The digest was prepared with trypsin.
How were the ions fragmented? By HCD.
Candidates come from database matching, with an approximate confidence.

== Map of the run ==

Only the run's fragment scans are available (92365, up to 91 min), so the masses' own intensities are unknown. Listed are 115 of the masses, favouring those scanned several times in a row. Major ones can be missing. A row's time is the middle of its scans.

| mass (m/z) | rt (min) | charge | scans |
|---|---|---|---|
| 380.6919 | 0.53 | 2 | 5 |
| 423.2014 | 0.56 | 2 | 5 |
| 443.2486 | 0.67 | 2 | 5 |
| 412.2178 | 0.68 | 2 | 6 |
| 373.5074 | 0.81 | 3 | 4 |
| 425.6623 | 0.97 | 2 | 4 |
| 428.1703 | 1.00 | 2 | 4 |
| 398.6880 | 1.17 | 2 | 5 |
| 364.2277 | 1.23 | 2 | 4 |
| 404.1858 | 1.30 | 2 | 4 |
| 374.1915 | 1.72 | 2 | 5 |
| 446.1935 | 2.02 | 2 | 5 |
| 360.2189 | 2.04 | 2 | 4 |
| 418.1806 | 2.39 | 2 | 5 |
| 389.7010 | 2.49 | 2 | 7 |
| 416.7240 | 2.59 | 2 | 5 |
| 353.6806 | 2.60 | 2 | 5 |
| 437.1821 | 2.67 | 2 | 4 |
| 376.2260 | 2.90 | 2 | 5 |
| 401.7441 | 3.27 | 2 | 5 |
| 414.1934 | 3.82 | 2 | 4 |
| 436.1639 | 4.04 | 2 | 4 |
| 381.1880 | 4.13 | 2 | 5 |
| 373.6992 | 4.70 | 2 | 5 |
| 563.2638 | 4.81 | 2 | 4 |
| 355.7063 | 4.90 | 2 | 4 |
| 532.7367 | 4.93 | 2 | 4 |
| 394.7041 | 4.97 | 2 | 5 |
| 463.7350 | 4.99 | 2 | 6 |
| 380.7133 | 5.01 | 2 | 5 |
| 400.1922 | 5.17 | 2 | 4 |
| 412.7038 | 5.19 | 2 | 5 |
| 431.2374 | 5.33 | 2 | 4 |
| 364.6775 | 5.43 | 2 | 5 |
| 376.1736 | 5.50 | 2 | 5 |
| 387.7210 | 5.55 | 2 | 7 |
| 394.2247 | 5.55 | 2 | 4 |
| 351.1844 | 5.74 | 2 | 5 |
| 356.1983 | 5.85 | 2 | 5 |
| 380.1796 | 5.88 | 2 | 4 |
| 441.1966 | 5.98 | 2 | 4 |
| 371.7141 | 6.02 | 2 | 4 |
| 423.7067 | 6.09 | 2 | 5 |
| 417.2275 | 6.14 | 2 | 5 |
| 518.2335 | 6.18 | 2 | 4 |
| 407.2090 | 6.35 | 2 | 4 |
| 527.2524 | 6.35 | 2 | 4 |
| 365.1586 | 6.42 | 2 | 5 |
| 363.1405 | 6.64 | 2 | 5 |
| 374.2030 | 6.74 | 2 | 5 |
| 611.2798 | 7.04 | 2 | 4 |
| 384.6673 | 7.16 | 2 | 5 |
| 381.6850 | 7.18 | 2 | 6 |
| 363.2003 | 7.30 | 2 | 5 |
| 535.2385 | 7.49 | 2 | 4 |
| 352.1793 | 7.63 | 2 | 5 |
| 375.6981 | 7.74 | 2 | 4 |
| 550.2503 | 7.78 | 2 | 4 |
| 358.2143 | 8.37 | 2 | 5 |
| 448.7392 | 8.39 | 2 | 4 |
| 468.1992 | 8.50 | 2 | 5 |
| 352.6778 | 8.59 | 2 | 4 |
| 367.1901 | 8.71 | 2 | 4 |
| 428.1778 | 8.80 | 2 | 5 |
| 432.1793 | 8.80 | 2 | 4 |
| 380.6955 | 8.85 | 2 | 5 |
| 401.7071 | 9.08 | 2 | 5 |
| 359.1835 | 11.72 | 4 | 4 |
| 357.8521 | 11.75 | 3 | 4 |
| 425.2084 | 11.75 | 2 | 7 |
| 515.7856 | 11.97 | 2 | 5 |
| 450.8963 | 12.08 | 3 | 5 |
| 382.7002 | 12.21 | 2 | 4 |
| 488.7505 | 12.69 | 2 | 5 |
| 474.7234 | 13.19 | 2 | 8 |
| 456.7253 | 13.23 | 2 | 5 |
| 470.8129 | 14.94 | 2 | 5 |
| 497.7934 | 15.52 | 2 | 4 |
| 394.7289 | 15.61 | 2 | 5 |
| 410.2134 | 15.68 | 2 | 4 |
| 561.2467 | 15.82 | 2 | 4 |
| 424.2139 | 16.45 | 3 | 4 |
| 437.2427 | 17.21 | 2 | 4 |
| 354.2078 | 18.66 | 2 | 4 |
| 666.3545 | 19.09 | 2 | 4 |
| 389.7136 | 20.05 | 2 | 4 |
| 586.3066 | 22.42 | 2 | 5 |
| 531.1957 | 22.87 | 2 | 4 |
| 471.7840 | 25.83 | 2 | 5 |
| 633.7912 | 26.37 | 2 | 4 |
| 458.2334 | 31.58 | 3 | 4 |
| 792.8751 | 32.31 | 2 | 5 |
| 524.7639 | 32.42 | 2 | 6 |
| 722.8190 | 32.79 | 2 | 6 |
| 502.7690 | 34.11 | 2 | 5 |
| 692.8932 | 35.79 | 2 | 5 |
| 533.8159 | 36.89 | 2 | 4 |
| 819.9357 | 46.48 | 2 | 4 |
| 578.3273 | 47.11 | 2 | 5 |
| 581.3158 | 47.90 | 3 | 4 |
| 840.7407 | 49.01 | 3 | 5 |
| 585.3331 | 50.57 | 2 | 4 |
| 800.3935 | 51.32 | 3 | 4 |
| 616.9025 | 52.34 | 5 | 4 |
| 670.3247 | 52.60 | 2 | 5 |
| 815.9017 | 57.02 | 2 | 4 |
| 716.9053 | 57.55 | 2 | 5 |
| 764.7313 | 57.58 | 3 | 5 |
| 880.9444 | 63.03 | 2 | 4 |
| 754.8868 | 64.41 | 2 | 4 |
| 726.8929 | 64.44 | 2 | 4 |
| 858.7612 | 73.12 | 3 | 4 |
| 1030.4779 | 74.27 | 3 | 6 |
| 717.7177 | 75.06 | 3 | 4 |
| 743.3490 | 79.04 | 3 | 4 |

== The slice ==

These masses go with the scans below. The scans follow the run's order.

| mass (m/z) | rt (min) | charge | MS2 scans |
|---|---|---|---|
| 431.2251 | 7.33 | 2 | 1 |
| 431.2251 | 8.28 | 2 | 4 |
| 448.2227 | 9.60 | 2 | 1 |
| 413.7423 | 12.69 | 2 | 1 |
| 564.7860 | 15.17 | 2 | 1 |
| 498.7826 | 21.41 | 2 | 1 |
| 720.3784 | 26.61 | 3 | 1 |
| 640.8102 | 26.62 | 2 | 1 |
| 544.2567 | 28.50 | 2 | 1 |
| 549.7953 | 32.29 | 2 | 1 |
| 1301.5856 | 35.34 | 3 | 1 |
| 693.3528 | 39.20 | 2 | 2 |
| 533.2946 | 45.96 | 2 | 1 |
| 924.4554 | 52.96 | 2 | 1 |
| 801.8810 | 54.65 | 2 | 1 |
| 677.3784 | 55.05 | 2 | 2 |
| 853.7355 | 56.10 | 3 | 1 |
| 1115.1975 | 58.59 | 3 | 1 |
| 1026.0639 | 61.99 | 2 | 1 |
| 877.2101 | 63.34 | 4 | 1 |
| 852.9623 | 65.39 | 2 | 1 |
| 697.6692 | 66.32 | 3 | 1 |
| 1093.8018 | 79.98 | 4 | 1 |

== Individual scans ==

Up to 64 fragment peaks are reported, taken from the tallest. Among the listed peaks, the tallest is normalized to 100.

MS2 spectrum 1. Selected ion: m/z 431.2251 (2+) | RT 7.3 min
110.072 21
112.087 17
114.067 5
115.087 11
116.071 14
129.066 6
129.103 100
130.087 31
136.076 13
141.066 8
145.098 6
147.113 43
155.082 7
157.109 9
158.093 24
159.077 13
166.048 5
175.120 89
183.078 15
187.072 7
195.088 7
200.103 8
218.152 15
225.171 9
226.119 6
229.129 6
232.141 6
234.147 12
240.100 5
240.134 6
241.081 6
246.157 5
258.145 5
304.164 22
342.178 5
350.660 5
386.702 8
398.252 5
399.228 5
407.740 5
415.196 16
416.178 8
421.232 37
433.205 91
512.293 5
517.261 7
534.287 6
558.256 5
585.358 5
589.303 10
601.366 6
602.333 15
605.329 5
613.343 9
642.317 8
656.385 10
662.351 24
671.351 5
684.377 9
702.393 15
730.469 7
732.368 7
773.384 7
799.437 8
Top candidate: AQGASNVSK
Confidence in the match: confident
Runners-up: none close
Ion assignments: 129.10 (y_1-H2O); 130.09 (y_1-NH3); 147.11 (y_1); 183.08 (b_2-NH3); 200.10 (b_2); 229.13 (a_3); 234.15 (y_2); 240.10 (b_3-NH3); 386.70 (y_8-H2O²⁺); 415.20 (b_5); 517.26 (y_5-NH3); 534.29 (y_5); 605.33 (y_6); 662.35 (y_7); 773.38 (y_8-NH3)

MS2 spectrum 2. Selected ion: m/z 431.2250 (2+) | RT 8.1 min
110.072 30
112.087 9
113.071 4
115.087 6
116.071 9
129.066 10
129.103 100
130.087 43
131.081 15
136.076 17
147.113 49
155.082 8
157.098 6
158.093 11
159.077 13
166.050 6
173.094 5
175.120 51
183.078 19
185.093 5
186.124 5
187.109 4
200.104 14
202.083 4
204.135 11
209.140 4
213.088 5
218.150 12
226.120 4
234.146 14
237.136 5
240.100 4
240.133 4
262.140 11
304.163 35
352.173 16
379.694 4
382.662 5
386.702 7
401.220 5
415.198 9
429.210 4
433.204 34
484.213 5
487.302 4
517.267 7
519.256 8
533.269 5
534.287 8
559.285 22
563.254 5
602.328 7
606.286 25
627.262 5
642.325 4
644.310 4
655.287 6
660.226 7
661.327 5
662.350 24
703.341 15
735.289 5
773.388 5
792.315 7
Same precursor as scan 1. Recurring here: scan 1's b_2, b_5, y_1, y_2, y_5 and y_7.
Top candidate: AQGASNVSK
Confidence in the match: confident
Runners-up: none close
Ion assignments: 129.10 (y_1-H2O); 130.09 (y_1-NH3); 147.11 (y_1); 183.08 (b_2-NH3); 200.10 (b_2); 234.15 (y_2); 240.10 (b_3-NH3); 386.70 (y_8-H2O²⁺); 415.20 (b_5); 517.27 (y_5-NH3); 534.29 (y_5); 662.35 (y_7); 773.39 (y_8-NH3)

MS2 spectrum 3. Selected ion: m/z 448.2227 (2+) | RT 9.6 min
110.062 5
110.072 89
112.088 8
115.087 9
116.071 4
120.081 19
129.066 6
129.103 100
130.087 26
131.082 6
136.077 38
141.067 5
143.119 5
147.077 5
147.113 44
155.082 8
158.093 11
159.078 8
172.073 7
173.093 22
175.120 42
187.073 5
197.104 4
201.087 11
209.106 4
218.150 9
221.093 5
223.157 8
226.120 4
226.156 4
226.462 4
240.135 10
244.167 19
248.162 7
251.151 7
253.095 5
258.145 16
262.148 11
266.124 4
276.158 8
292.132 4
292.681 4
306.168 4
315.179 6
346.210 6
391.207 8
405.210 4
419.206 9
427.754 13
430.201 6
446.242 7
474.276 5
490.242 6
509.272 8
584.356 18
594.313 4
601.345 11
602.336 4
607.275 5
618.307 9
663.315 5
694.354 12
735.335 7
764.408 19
Top candidate: AEANYGAAK with an M+1 precursor
Confidence in the match: confident
Runners-up: none close
Ion assignments: 129.10 (y_1-H2O); 130.09 (y_1-NH3); 136.08 (imm Y); 147.11 (y_1); 173.09 (a_2); 201.09 (b_2); 218.15 (y_2); 292.13 (internal YGA); 346.21 (y_4); 509.27 (y_5); 694.35 (y_7)

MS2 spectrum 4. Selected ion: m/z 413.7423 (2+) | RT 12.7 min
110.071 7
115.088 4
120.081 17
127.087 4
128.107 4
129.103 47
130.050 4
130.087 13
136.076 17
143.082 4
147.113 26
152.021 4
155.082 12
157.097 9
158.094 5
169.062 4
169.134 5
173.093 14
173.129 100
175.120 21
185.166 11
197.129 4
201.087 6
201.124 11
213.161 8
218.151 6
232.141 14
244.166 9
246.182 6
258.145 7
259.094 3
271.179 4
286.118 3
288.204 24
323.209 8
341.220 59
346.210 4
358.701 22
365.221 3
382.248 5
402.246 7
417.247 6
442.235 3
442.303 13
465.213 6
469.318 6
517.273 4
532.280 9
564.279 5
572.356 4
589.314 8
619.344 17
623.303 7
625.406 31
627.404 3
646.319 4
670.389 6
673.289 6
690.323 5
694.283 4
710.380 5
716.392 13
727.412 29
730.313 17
Top candidate: VGNNPVVK
Confidence in the match: confident
Runners-up: none close
Ion assignments: 129.10 (a_2); 130.09 (y_1-NH3); 147.11 (y_1); 157.10 (b_2); 246.18 (y_2); 286.12 (internal GNN); 442.30 (y_4); 465.21 (b_5-NH3); 564.28 (b_6-NH3); 670.39 (y_6); 710.38 (y_7-NH3); 727.41 (y_7)

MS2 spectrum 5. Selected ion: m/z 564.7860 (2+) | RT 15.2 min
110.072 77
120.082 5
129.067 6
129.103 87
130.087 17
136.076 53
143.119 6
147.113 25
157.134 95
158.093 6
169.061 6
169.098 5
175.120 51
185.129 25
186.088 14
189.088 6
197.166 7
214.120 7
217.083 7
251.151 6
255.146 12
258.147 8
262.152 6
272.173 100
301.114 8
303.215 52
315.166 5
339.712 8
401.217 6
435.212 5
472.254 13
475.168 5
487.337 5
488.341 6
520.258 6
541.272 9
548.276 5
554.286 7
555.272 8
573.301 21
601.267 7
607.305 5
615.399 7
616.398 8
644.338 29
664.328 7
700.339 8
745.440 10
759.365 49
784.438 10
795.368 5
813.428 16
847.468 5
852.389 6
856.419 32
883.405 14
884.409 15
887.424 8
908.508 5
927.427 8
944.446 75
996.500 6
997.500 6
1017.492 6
Top candidate: LAGAQPEESAR
Confidence in the match: tentative
Runners-up: LAGQAPEESAR (doubtful)
The peaks leave doubt about the order of one residue pair.
Ion assignments, assuming the first: 157.13 (a_2); 158.09 (y_1-NH3); 175.12 (y_1); 185.13 (b_2); 435.21 (y_8-H2O²⁺); 887.42 (y_8); 927.43 (y_9-NH3); 944.45 (y_9)

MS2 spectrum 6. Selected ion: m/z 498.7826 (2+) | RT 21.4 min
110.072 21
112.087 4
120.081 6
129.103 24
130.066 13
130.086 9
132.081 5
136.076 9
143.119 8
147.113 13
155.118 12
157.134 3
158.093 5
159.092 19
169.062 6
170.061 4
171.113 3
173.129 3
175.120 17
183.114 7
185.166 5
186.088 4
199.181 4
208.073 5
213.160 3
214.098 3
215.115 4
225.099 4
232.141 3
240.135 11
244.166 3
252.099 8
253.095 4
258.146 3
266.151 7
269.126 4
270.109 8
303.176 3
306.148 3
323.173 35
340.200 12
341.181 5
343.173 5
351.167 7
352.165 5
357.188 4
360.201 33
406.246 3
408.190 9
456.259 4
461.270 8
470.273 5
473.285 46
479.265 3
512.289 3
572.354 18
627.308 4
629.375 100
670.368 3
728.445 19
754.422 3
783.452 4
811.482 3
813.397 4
Top candidate: GQT[-18.0106]VGVIGAGR
Confidence in the match: fairly confident
Runners-up: none close
Ion assignments: 112.09 (imm R-NH3); 143.12 (internal IG-CO); 155.12 (internal T[-18.0106]V-CO); 158.09 (a_2); 169.06 (b_2-NH3); 171.11 (internal IG); 175.12 (y_1); 183.11 (internal T[-18.0106]V); 185.17 (internal VI-CO); 186.09 (b_2); 213.16 (internal VI); 215.12 (y_2-NH3); 232.14 (y_2); 240.14 (internal T[-18.0106]VG); 252.10 (b_3-NH3); 269.13 (b_3); 303.18 (y_3); 343.17 (y_4-NH3); 351.17 (b_4-NH3); 360.20 (y_4); 406.25 (y_9²⁺); 408.19 (b_5-NH3); 456.26 (y_5-NH3); 461.27 (y_10-H2O²⁺); 470.27 (y_10²⁺); 473.29 (y_5); 572.35 (y_6); 629.38 (y_7); 728.45 (y_8); 811.48 (y_9)

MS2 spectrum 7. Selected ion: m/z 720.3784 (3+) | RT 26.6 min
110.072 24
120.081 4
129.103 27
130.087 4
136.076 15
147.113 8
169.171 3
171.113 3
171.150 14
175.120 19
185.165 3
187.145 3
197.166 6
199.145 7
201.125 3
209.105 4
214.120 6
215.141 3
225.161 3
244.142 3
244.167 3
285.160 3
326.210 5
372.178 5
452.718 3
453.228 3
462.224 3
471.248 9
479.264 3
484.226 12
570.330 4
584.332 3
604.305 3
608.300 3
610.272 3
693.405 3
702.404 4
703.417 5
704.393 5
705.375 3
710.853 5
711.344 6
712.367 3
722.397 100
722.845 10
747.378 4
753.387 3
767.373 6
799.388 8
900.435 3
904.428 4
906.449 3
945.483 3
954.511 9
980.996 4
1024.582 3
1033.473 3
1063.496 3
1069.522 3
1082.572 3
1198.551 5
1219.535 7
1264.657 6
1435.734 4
Top candidate: VVAGPGDKPMINVQYKGEEK
Confidence in the match: fairly confident
Runners-up: none close
Ion assignments: 129.10 (y_1-H2O); 130.09 (y_1-NH3); 136.08 (imm Y); 147.11 (y_1); 171.15 (a_2); 199.15 (b_2); 462.22 (y_4); 753.39 (y_6); 945.48 (y_17²⁺); 981.00 (y_18²⁺); 1435.73 (y_12)

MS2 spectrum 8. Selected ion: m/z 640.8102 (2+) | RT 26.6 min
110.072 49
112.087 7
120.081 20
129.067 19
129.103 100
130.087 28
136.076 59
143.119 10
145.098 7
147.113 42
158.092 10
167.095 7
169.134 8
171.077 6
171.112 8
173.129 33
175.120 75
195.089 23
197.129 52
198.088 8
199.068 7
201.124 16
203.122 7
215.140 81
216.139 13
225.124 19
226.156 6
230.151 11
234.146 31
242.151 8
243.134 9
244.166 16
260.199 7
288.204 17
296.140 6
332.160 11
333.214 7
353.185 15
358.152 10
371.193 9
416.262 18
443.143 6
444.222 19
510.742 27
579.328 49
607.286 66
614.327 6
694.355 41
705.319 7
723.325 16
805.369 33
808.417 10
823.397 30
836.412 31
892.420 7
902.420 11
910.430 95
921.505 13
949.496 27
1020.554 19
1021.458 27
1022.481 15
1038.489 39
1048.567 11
Top candidate: EIQSEDYQIR
Confidence in the match: confident
Runners-up: none close
Ion assignments: 112.09 (imm R-NH3); 136.08 (imm Y); 158.09 (y_1-NH3); 175.12 (y_1); 215.14 (a_2); 225.12 (b_2-H2O); 242.15 (internal IQ); 243.13 (b_2); 288.20 (y_2); 353.19 (b_3-H2O); 371.19 (b_3); 416.26 (y_3); 510.74 (y_8-H2O²⁺); 579.33 (y_4); 694.36 (y_5); 823.40 (y_6); 892.42 (y_7-H2O); 910.43 (y_7); 1021.46 (y_8-NH3); 1038.49 (y_8)

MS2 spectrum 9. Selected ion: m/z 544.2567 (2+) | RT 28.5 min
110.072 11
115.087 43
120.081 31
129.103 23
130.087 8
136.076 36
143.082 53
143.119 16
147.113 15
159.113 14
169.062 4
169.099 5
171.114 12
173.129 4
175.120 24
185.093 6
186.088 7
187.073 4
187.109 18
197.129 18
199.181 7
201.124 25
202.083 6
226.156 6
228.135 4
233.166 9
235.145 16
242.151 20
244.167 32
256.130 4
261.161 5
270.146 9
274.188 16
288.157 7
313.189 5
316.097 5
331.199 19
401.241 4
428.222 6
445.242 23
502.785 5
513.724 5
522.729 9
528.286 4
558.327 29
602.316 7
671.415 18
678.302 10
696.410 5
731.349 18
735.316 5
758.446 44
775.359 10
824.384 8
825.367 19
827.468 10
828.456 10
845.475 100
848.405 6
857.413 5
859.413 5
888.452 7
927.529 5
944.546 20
Top candidate: VYFSSDDVR
Confidence in the match: confident
Runners-up: none close
Ion assignments: 120.08 (imm F); 136.08 (imm Y); 175.12 (y_1); 235.15 (a_2); 274.19 (y_2); 678.30 (y_6); 825.37 (y_7)
Probable co-eluting peptide: AAVSSLINSPK (2+), giving 143.08 (b_2); 147.11 (y_1); 242.15 (b_3); 244.17 (y_2); 331.20 (y_3); 445.24 (y_4); 558.33 (y_5); 758.45 (y_7); 845.48 (y_8); 944.55 (y_9)

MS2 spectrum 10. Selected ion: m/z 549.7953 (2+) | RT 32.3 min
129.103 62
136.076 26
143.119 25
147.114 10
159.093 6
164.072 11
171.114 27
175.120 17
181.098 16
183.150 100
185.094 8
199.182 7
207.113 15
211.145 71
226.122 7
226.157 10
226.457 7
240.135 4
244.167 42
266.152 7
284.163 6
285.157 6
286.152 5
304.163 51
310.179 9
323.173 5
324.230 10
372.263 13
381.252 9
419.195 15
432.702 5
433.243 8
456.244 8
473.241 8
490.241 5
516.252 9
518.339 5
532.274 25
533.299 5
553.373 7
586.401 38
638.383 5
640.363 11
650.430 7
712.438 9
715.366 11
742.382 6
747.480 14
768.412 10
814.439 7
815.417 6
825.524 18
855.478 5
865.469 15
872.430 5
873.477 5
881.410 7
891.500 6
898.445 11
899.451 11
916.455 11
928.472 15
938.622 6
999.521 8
Top candidate: VANVEIYYK
Confidence in the match: tentative
Runners-up: VANVELYYK (tentative)
Mass alone cannot separate the I and L versions.
Ion assignments, assuming the first: 129.10 (y_1-H2O); 136.08 (imm Y); 143.12 (a_2); 147.11 (y_1); 171.11 (b_2); 285.16 (b_3); 310.18 (y_2); 473.24 (y_3); 715.37 (y_5); 814.44 (y_6); 999.52 (y_8)

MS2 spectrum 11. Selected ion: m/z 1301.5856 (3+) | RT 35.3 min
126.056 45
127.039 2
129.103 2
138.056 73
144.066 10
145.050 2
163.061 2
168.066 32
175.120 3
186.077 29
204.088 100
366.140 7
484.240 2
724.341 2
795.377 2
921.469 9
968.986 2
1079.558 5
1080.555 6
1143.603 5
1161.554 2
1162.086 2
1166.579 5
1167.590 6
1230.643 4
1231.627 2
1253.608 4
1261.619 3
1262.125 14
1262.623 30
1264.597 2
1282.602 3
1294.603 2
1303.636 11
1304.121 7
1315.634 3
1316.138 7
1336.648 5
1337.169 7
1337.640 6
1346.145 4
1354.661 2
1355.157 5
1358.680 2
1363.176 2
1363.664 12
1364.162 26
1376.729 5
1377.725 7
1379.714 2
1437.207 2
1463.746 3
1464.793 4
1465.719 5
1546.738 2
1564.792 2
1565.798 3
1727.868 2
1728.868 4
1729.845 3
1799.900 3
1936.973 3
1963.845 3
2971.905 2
Top candidate: NSSGQIHAYTSPISPSSYQTQLR with an N-glycan of about 1379 Da, composition not settled, taking the precursor as the M+2 isotope peak
Confidence in the match: fairly confident
Runners-up: none close
Ion assignments: 138.06 (HexNAc fragment); 144.07 (HexNAc fragment); 168.07 (HexNAc-2H2O); 175.12 (y_1); 186.08 (HexNAc-H2O); 204.09 (HexNAc); 366.14 (HexHexNAc); 724.34 (b_7); 795.38 (b_8); 1079.56 (y_9); 1080.56 (y_19-NH3²⁺); 1166.58 (y_10); 1167.59 (y_10 iso1); 1261.62 (Y0²⁺); 1262.62 (y_11-NH3); 1358.68 (y_12-H2O); 1363.18 (Y1²⁺); 1376.73 (y_12); 1377.73 (y_12 iso1); 1463.75 (y_13); 1564.79 (y_14); 1565.80 (y_14 iso1); 1727.87 (y_15)

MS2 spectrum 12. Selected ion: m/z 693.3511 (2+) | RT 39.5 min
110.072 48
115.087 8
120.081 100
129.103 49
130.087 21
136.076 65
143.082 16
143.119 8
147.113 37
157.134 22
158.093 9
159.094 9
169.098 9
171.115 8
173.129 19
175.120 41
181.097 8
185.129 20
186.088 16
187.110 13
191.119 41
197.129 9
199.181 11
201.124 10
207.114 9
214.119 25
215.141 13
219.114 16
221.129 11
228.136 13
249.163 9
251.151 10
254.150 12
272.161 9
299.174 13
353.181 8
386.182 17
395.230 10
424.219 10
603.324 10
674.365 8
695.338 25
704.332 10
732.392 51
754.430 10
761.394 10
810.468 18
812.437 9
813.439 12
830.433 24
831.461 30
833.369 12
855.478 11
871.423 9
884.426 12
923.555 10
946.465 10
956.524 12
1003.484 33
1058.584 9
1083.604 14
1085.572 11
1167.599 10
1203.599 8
Top candidate: AFSSYQDEVLVK
Confidence in the match: tentative
Runners-up: none close
Ion assignments: 120.08 (imm F); 129.10 (y_1-H2O); 130.09 (y_1-NH3); 136.08 (imm Y); 147.11 (y_1); 191.12 (a_2); 219.11 (b_2); 812.44 (y_7-H2O); 813.44 (y_7-NH3); 1167.60 (y_10)
Probable co-eluting peptide: AAALNIVPTSTGAAK (2+), giving 143.08 (b_2); 214.12 (b_3); 732.39 (y_8); 831.46 (y_9); 1058.58 (y_11)

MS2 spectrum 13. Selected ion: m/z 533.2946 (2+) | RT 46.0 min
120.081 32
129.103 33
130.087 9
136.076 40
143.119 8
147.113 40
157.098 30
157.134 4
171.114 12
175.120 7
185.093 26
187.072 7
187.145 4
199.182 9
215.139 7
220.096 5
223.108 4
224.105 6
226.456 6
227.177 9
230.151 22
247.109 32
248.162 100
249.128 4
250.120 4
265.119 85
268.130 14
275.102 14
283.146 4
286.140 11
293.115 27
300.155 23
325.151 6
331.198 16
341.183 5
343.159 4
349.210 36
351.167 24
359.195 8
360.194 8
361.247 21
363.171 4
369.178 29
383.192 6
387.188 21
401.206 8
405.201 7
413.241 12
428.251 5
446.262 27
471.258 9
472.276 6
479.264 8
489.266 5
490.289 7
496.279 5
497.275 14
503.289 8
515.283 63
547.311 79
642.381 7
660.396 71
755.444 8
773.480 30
Top candidate: EYILGELTK
Confidence in the match: confident
Runners-up: none close
Ion assignments: 129.10 (y_1-H2O); 130.09 (y_1-NH3); 136.08 (imm Y); 143.12 (internal LG-CO); 147.11 (y_1); 171.11 (internal LG); 187.07 (internal GE); 187.15 (internal LT-CO); 199.18 (internal IL-CO); 215.14 (internal LT); 227.18 (internal IL); 230.15 (y_2-H2O); 248.16 (y_2); 265.12 (a_2); 275.10 (b_2-H2O); 293.12 (b_2); 300.16 (internal LGE); 361.25 (y_3); 401.21 (internal GELT); 413.24 (internal ILGE); 472.28 (y_4-H2O); 490.29 (y_4); 547.31 (y_5); 642.38 (y_6-H2O); 660.40 (y_6); 773.48 (y_7)

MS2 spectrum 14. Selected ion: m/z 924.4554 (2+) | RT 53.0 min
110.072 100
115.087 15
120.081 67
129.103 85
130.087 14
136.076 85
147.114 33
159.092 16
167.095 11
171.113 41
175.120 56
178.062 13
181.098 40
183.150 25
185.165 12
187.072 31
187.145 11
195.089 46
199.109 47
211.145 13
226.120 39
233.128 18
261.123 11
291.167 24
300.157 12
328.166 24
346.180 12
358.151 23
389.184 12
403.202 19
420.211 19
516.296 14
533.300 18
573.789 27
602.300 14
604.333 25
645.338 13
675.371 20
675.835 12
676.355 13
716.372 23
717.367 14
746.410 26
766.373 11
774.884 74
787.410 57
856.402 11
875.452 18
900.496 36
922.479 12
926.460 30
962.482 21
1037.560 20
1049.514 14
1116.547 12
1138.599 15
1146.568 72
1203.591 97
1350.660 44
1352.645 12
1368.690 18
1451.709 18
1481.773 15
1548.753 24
Top candidate: EGIPTFGPSSEAAALEGSK
Confidence in the match: confident
Runners-up: none close
Ion assignments: 120.08 (imm F); 129.10 (y_1-H2O); 130.09 (y_1-NH3); 147.11 (y_1); 171.11 (internal GI); 181.10 (internal PT-H2O); 183.15 (internal IP-CO); 187.07 (b_2); 199.11 (internal PT); 211.15 (internal IP); 291.17 (y_3); 300.16 (b_3); 328.17 (internal PTF-H2O); 346.18 (internal PTF); 389.18 (internal FGPS); 403.20 (internal PTFG); 420.21 (y_4); 533.30 (y_5); 573.79 (y_12²⁺); 602.30 (y_13²⁺); 604.33 (y_6); 675.37 (y_7); 675.84 (y_14²⁺); 746.41 (y_8); 766.37 (y_16-NH3²⁺); 774.88 (y_16²⁺); 875.45 (y_9); 962.48 (y_10); 1049.51 (y_11); 1146.57 (y_12); 1203.59 (y_13); 1350.66 (y_14); 1451.71 (y_15); 1548.75 (y_16)

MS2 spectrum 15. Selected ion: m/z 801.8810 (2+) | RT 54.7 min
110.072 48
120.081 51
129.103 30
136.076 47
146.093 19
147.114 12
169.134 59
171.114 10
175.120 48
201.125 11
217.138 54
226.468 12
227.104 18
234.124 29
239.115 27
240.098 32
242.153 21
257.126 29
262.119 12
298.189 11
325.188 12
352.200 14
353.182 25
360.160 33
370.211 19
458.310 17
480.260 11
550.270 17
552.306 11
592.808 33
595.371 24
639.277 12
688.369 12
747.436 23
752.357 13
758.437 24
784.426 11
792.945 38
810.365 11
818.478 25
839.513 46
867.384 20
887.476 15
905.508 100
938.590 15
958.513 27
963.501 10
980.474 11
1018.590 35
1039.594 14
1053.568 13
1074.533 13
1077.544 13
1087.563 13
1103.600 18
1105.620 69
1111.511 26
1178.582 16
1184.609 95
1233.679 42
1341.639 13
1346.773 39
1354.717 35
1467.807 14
Top candidate: NFYTNFQVDEIGR
Confidence in the match: leaning
Runners-up: none close
Ion assignments: 120.08 (imm F); 136.08 (imm Y); 175.12 (y_1); 234.12 (a_2); 262.12 (b_2); 688.37 (y_6); 963.50 (y_8); 1077.54 (y_9); 1111.51 (b_9-H2O); 1178.58 (y_10); 1341.64 (y_11)

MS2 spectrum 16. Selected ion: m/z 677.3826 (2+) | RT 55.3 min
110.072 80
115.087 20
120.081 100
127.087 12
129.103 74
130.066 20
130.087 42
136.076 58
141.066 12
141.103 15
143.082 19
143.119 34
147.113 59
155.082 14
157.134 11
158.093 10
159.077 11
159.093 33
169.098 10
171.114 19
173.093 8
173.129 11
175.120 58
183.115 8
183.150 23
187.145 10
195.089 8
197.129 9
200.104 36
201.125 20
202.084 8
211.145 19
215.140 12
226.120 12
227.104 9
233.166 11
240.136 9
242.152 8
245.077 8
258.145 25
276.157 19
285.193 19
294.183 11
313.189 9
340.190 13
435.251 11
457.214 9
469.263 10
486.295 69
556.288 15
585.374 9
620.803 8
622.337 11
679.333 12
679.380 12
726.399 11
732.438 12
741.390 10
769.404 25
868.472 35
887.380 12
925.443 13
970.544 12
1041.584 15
Top candidate: AAGLATHFVPLEK
Confidence in the match: confident
Runners-up: none close
Ion assignments: 110.07 (imm H); 115.09 (a_2); 120.08 (imm F); 129.10 (y_1-H2O); 130.09 (y_1-NH3); 143.08 (b_2); 143.12 (internal GL-CO); 147.11 (y_1); 155.08 (internal AT-H2O); 171.11 (internal GL); 173.09 (internal AT); 183.15 (internal PL-CO); 197.13 (internal VP); 200.10 (b_3); 211.15 (internal PL); 242.15 (internal AGL); 258.15 (y_2-H2O); 276.16 (y_2); 285.19 (a_4); 313.19 (b_4); 340.19 (internal PLE); 435.25 (y_7²⁺); 486.30 (y_4); 622.34 (b_7); 732.44 (y_6); 769.40 (b_8); 868.47 (b_9); 970.54 (y_8); 1041.58 (y_9)

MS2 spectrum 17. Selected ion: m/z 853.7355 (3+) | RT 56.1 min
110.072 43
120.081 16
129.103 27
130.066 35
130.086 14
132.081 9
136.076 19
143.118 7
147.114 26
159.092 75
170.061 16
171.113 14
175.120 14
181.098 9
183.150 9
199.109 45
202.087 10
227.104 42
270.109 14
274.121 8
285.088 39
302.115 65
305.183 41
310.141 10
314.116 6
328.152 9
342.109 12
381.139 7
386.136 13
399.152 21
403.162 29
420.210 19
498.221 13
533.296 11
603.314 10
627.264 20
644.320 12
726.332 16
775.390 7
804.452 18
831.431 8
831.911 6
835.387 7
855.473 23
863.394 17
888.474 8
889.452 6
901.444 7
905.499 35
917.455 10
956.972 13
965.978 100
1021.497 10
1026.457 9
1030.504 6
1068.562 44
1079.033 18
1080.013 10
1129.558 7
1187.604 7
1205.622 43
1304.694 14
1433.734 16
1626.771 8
Top candidate: WDTPEPGDEVEVHYTGTLLDGTK
Confidence in the match: confident
Runners-up: none close
Ion assignments: 110.07 (imm H); 129.10 (y_1-H2O); 130.09 (y_1-NH3); 136.08 (imm Y); 147.11 (y_1); 159.09 (imm W); 171.11 (internal TP-CO); 181.10 (internal TP-H2O); 199.11 (internal TP); 227.10 (internal PE); 270.11 (internal PGD); 274.12 (a_2); 302.12 (b_2); 305.18 (y_3); 310.14 (internal TPE-H2O); 328.15 (internal TPE); 399.15 (internal EPGD); 403.16 (b_3); 420.21 (y_4); 498.22 (internal PGDEV); 533.30 (y_5); 603.31 (y_11²⁺); 627.26 (internal PGDEVE); 804.45 (y_8); 831.43 (y_15²⁺); 888.47 (y_9-NH3); 905.50 (y_9); 917.46 (y_17²⁺); 956.97 (y_18-H2O²⁺); 965.98 (y_18²⁺); 1021.50 (y_19-H2O²⁺); 1030.50 (y_19²⁺); 1068.56 (y_10); 1079.03 (y_20²⁺); 1129.56 (y_21²⁺); 1187.60 (y_11-H2O); 1205.62 (y_11); 1304.69 (y_12); 1433.73 (y_13)

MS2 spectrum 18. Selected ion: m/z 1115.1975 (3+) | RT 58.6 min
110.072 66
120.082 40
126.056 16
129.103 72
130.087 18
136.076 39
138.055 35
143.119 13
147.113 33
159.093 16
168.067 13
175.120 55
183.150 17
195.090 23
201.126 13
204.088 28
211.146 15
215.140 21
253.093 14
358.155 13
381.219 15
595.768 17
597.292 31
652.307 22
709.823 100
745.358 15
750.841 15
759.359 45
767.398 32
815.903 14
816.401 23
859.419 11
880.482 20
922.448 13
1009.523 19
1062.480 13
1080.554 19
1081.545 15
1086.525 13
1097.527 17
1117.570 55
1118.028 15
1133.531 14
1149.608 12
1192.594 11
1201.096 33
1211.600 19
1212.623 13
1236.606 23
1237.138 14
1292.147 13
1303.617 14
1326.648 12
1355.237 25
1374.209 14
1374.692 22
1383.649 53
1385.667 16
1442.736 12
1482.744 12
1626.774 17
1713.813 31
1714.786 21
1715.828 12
Top candidate: AEHHKEESNAGIDVISGSVGDMAELGISESFK
Confidence in the match: confident
Runners-up: none close
Ion assignments: 110.07 (imm H); 120.08 (imm F); 129.10 (y_1-H2O); 130.09 (y_1-NH3); 147.11 (y_1); 201.13 (internal IS); 381.22 (y_3); 595.77 (b_11²⁺); 597.29 (y_5); 652.31 (b_12²⁺); 709.82 (b_13²⁺); 750.84 (b_14-NH3²⁺); 759.36 (b_14²⁺); 767.40 (y_7); 815.90 (b_15²⁺); 816.40 (b_15²⁺ iso1); 859.42 (b_16²⁺); 880.48 (y_8); 922.45 (b_18-H2O²⁺); 1009.52 (y_9); 1062.48 (b_9); 1080.55 (y_10); 1097.53 (y_22-NH3²⁺); 1211.60 (y_11); 1303.62 (b_12); 1326.65 (y_12); 1383.65 (y_13); 1482.74 (y_14); 1626.77 (y_16); 1713.81 (y_17)

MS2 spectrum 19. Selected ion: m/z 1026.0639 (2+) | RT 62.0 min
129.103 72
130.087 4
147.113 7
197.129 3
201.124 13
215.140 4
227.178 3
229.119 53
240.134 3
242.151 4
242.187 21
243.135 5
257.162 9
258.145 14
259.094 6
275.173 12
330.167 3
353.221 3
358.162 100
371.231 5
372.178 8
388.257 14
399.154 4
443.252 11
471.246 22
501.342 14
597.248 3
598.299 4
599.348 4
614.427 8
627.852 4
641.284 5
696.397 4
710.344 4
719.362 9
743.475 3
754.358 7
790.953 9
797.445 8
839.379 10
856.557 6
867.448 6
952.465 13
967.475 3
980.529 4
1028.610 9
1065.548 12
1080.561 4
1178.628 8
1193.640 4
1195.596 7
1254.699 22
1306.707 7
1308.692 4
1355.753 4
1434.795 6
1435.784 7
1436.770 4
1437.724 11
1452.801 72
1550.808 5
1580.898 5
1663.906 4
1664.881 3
Top candidate: VEELKPTPEGDLEILLQK
Confidence in the match: confident
Runners-up: none close
Ion assignments: 129.10 (y_1-H2O); 130.09 (y_1-NH3); 147.11 (y_1); 201.12 (a_2); 215.14 (internal EL-CO); 227.18 (internal IL); 229.12 (b_2); 242.15 (internal LQ); 242.19 (internal LK); 243.14 (internal EL); 257.16 (y_2-H2O); 258.15 (y_2-NH3); 259.09 (internal EE); 275.17 (y_2); 330.17 (a_3); 358.16 (b_3); 371.23 (y_3-NH3); 372.18 (internal EEL); 388.26 (y_3); 399.15 (internal PEGD); 443.25 (a_4); 471.25 (b_4); 501.34 (y_4); 598.30 (b_11²⁺); 599.35 (b_5); 614.43 (y_5); 627.85 (y_11²⁺); 641.28 (internal PEGDLE); 696.40 (b_6); 719.36 (b_13²⁺); 743.48 (y_6); 790.95 (y_14²⁺); 797.45 (b_7); 856.56 (y_7); 1028.61 (y_9); 1080.56 (b_10); 1195.60 (b_11); 1254.70 (y_11); 1355.75 (y_12); 1434.80 (y_13-H2O); 1435.78 (y_13-NH3); 1437.72 (b_13); 1452.80 (y_13); 1550.81 (b_14); 1580.90 (y_14)

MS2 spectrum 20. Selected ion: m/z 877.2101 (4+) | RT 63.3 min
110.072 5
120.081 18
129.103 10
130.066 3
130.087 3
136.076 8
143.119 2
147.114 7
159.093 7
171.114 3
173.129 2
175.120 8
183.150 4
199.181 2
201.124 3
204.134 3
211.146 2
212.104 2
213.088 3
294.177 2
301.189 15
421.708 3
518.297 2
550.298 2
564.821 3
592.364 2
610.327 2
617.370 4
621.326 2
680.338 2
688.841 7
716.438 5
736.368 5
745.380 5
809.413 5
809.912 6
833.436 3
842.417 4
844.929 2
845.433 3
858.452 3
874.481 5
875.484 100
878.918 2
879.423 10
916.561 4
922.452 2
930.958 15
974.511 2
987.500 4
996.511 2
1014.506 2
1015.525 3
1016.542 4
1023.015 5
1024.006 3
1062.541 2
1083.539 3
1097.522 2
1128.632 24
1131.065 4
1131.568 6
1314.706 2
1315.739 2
Top candidate: HRPIHYVAASEDLQAGDIAFSVPDSLVVTLER
Confidence in the match: fairly confident
Runners-up: none close
Ion assignments: 110.07 (imm H); 120.08 (imm F); 136.08 (imm Y); 175.12 (y_1); 518.30 (y_4); 564.82 (y_10²⁺); 617.37 (y_5); 680.34 (b_12-NH3²⁺); 688.84 (b_12²⁺); 716.44 (y_6); 736.37 (b_13-H2O²⁺); 745.38 (b_13²⁺); 809.41 (b_14²⁺); 809.91 (b_14²⁺ iso1); 844.93 (b_15²⁺); 845.43 (b_15²⁺ iso1); 916.56 (y_8); 922.45 (b_17-NH3²⁺); 930.96 (b_17²⁺); 987.50 (b_18²⁺); 1014.51 (b_19-NH3²⁺); 1023.02 (b_19²⁺); 1128.63 (y_10); 1131.07 (b_21-H2O²⁺); 1131.57 (b_21-NH3²⁺)

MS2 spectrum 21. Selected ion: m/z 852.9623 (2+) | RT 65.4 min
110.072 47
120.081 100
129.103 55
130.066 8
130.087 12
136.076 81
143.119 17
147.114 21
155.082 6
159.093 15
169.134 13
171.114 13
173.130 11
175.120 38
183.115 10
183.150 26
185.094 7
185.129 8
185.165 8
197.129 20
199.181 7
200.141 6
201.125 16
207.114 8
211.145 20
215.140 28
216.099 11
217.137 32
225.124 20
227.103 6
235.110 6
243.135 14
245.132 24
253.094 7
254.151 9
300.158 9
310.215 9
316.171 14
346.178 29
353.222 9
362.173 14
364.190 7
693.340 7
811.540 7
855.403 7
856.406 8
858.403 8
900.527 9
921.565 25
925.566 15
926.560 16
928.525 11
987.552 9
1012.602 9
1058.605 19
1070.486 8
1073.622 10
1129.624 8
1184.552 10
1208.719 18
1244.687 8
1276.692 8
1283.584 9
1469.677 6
Top candidate: VDFVADHPYLFLIR
Confidence in the match: fairly confident
Runners-up: none close
Ion assignments: 110.07 (imm H); 120.08 (imm F); 136.08 (imm Y); 175.12 (y_1); 362.17 (b_3); 921.57 (y_7); 1244.69 (y_10)

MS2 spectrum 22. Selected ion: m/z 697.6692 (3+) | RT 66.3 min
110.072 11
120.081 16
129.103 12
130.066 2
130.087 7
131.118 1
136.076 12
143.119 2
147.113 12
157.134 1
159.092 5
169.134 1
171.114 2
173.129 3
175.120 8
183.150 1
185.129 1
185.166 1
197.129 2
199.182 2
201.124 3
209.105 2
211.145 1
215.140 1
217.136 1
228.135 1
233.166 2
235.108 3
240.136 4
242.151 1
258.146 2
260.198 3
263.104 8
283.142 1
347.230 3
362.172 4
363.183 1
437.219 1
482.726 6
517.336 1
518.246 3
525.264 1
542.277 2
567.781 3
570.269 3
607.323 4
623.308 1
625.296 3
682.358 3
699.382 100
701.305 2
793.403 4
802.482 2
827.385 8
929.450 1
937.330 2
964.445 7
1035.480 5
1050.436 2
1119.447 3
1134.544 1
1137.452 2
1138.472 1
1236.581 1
Top candidate: GSLLYSAYGSNGQWGLFDR
Confidence in the match: fairly confident
Runners-up: none close
Ion assignments: 120.08 (imm F); 136.08 (imm Y); 159.09 (imm W); 175.12 (y_1); 240.14 (b_3-H2O); 258.15 (b_3); 437.22 (y_3); 607.32 (y_5); 793.40 (y_6); 1236.58 (y_11)

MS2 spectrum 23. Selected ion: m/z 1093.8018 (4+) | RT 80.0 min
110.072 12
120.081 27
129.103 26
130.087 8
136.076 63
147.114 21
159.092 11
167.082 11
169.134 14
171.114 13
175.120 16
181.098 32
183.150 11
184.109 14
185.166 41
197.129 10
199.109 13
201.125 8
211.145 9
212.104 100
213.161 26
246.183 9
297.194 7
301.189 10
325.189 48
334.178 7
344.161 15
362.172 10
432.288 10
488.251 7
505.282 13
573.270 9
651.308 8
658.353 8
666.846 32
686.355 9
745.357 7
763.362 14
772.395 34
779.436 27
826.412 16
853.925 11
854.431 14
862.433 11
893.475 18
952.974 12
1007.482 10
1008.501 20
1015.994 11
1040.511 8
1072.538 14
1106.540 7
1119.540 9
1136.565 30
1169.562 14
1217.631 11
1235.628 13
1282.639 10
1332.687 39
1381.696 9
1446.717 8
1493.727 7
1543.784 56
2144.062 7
Top candidate: IVTGDGGYVLEDVPHLSDYIPNLPTYPNPVQDNPSYSVVK
Confidence in the match: fairly confident
Runners-up: none close
Ion assignments: 110.07 (imm H); 129.10 (y_1-H2O); 130.09 (y_1-NH3); 136.08 (imm Y); 147.11 (y_1); 169.13 (internal VP-CO); 171.11 (internal PT-CO); 181.10 (internal PT-H2O); 183.15 (internal IP-CO); 184.11 (internal PN-CO); 185.17 (a_2); 197.13 (internal VP); 199.11 (internal PT); 201.13 (internal VT); 211.15 (internal IP); 212.10 (internal PN); 213.16 (b_2); 246.18 (y_2); 325.19 (internal IPN); 344.16 (internal PTY-H2O); 362.17 (internal PTY); 432.29 (y_4); 488.25 (internal YIPN); 573.27 (internal PTYPN); 651.31 (internal PNPVQD); 666.85 (y_12²⁺); 686.36 (internal PNLPTY); 745.36 (b_8-H2O); 763.36 (b_8); 772.40 (y_14²⁺); 779.44 (y_7); 853.93 (y_15²⁺); 854.43 (y_15²⁺ iso1); 862.43 (b_9); 893.48 (y_8); 952.97 (y_17²⁺); 1008.50 (y_9); 1015.99 (b_19²⁺); 1072.54 (b_20²⁺); 1106.54 (y_20-NH3²⁺); 1119.54 (y_10-NH3); 1136.57 (y_10); 1169.56 (b_22-NH3²⁺); 1217.63 (y_11-H2O); 1235.63 (y_11); 1332.69 (y_12); 1446.72 (y_13); 1543.78 (y_14); 2144.06 (b_20)

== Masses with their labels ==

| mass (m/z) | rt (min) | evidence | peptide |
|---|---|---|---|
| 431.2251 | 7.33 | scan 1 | AQGASNVSK |
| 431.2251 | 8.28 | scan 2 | AQGASNVSK |
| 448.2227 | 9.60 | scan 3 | AEANYGAAK with an M+1 precursor |
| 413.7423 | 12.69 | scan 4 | VGNNPVVK |
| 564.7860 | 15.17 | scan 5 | LAGAQPEESAR (uncertain) |
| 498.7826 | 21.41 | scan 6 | GQT[-18.0106]VGVIGAGR |
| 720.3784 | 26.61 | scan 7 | VVAGPGDKPMINVQYKGEEK |
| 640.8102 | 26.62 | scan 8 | EIQSEDYQIR |
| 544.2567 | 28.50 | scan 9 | VYFSSDDVR |
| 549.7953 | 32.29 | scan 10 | VANVEIYYK (I or L uncertain) |
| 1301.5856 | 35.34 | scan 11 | NSSGQIHAYTSPISPSSYQTQLR carrying about 1379 Da of N-glycan of unsettled composition, taking the precursor as the M+2 isotope peak |
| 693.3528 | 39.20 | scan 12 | AFSSYQDEVLVK (uncertain) |
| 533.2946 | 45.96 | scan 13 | EYILGELTK |
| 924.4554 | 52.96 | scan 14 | EGIPTFGPSSEAAALEGSK |
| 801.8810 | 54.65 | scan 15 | NFYTNFQVDEIGR (uncertain) |
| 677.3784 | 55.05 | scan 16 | AAGLATHFVPLEK |
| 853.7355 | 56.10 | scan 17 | WDTPEPGDEVEVHYTGTLLDGTK |
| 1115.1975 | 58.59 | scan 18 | AEHHKEESNAGIDVISGSVGDMAELGISESFK |
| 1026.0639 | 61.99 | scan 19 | VEELKPTPEGDLEILLQK |
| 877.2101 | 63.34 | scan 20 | HRPIHYVAASEDLQAGDIAFSVPDSLVVTLER |
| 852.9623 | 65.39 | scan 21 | VDFVADHPYLFLIR |
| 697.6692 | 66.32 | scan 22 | GSLLYSAYGSNGQWGLFDR |
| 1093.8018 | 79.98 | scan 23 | IVTGDGGYVLEDVPHLSDYIPNLPTYPNPVQDNPSYSVVK |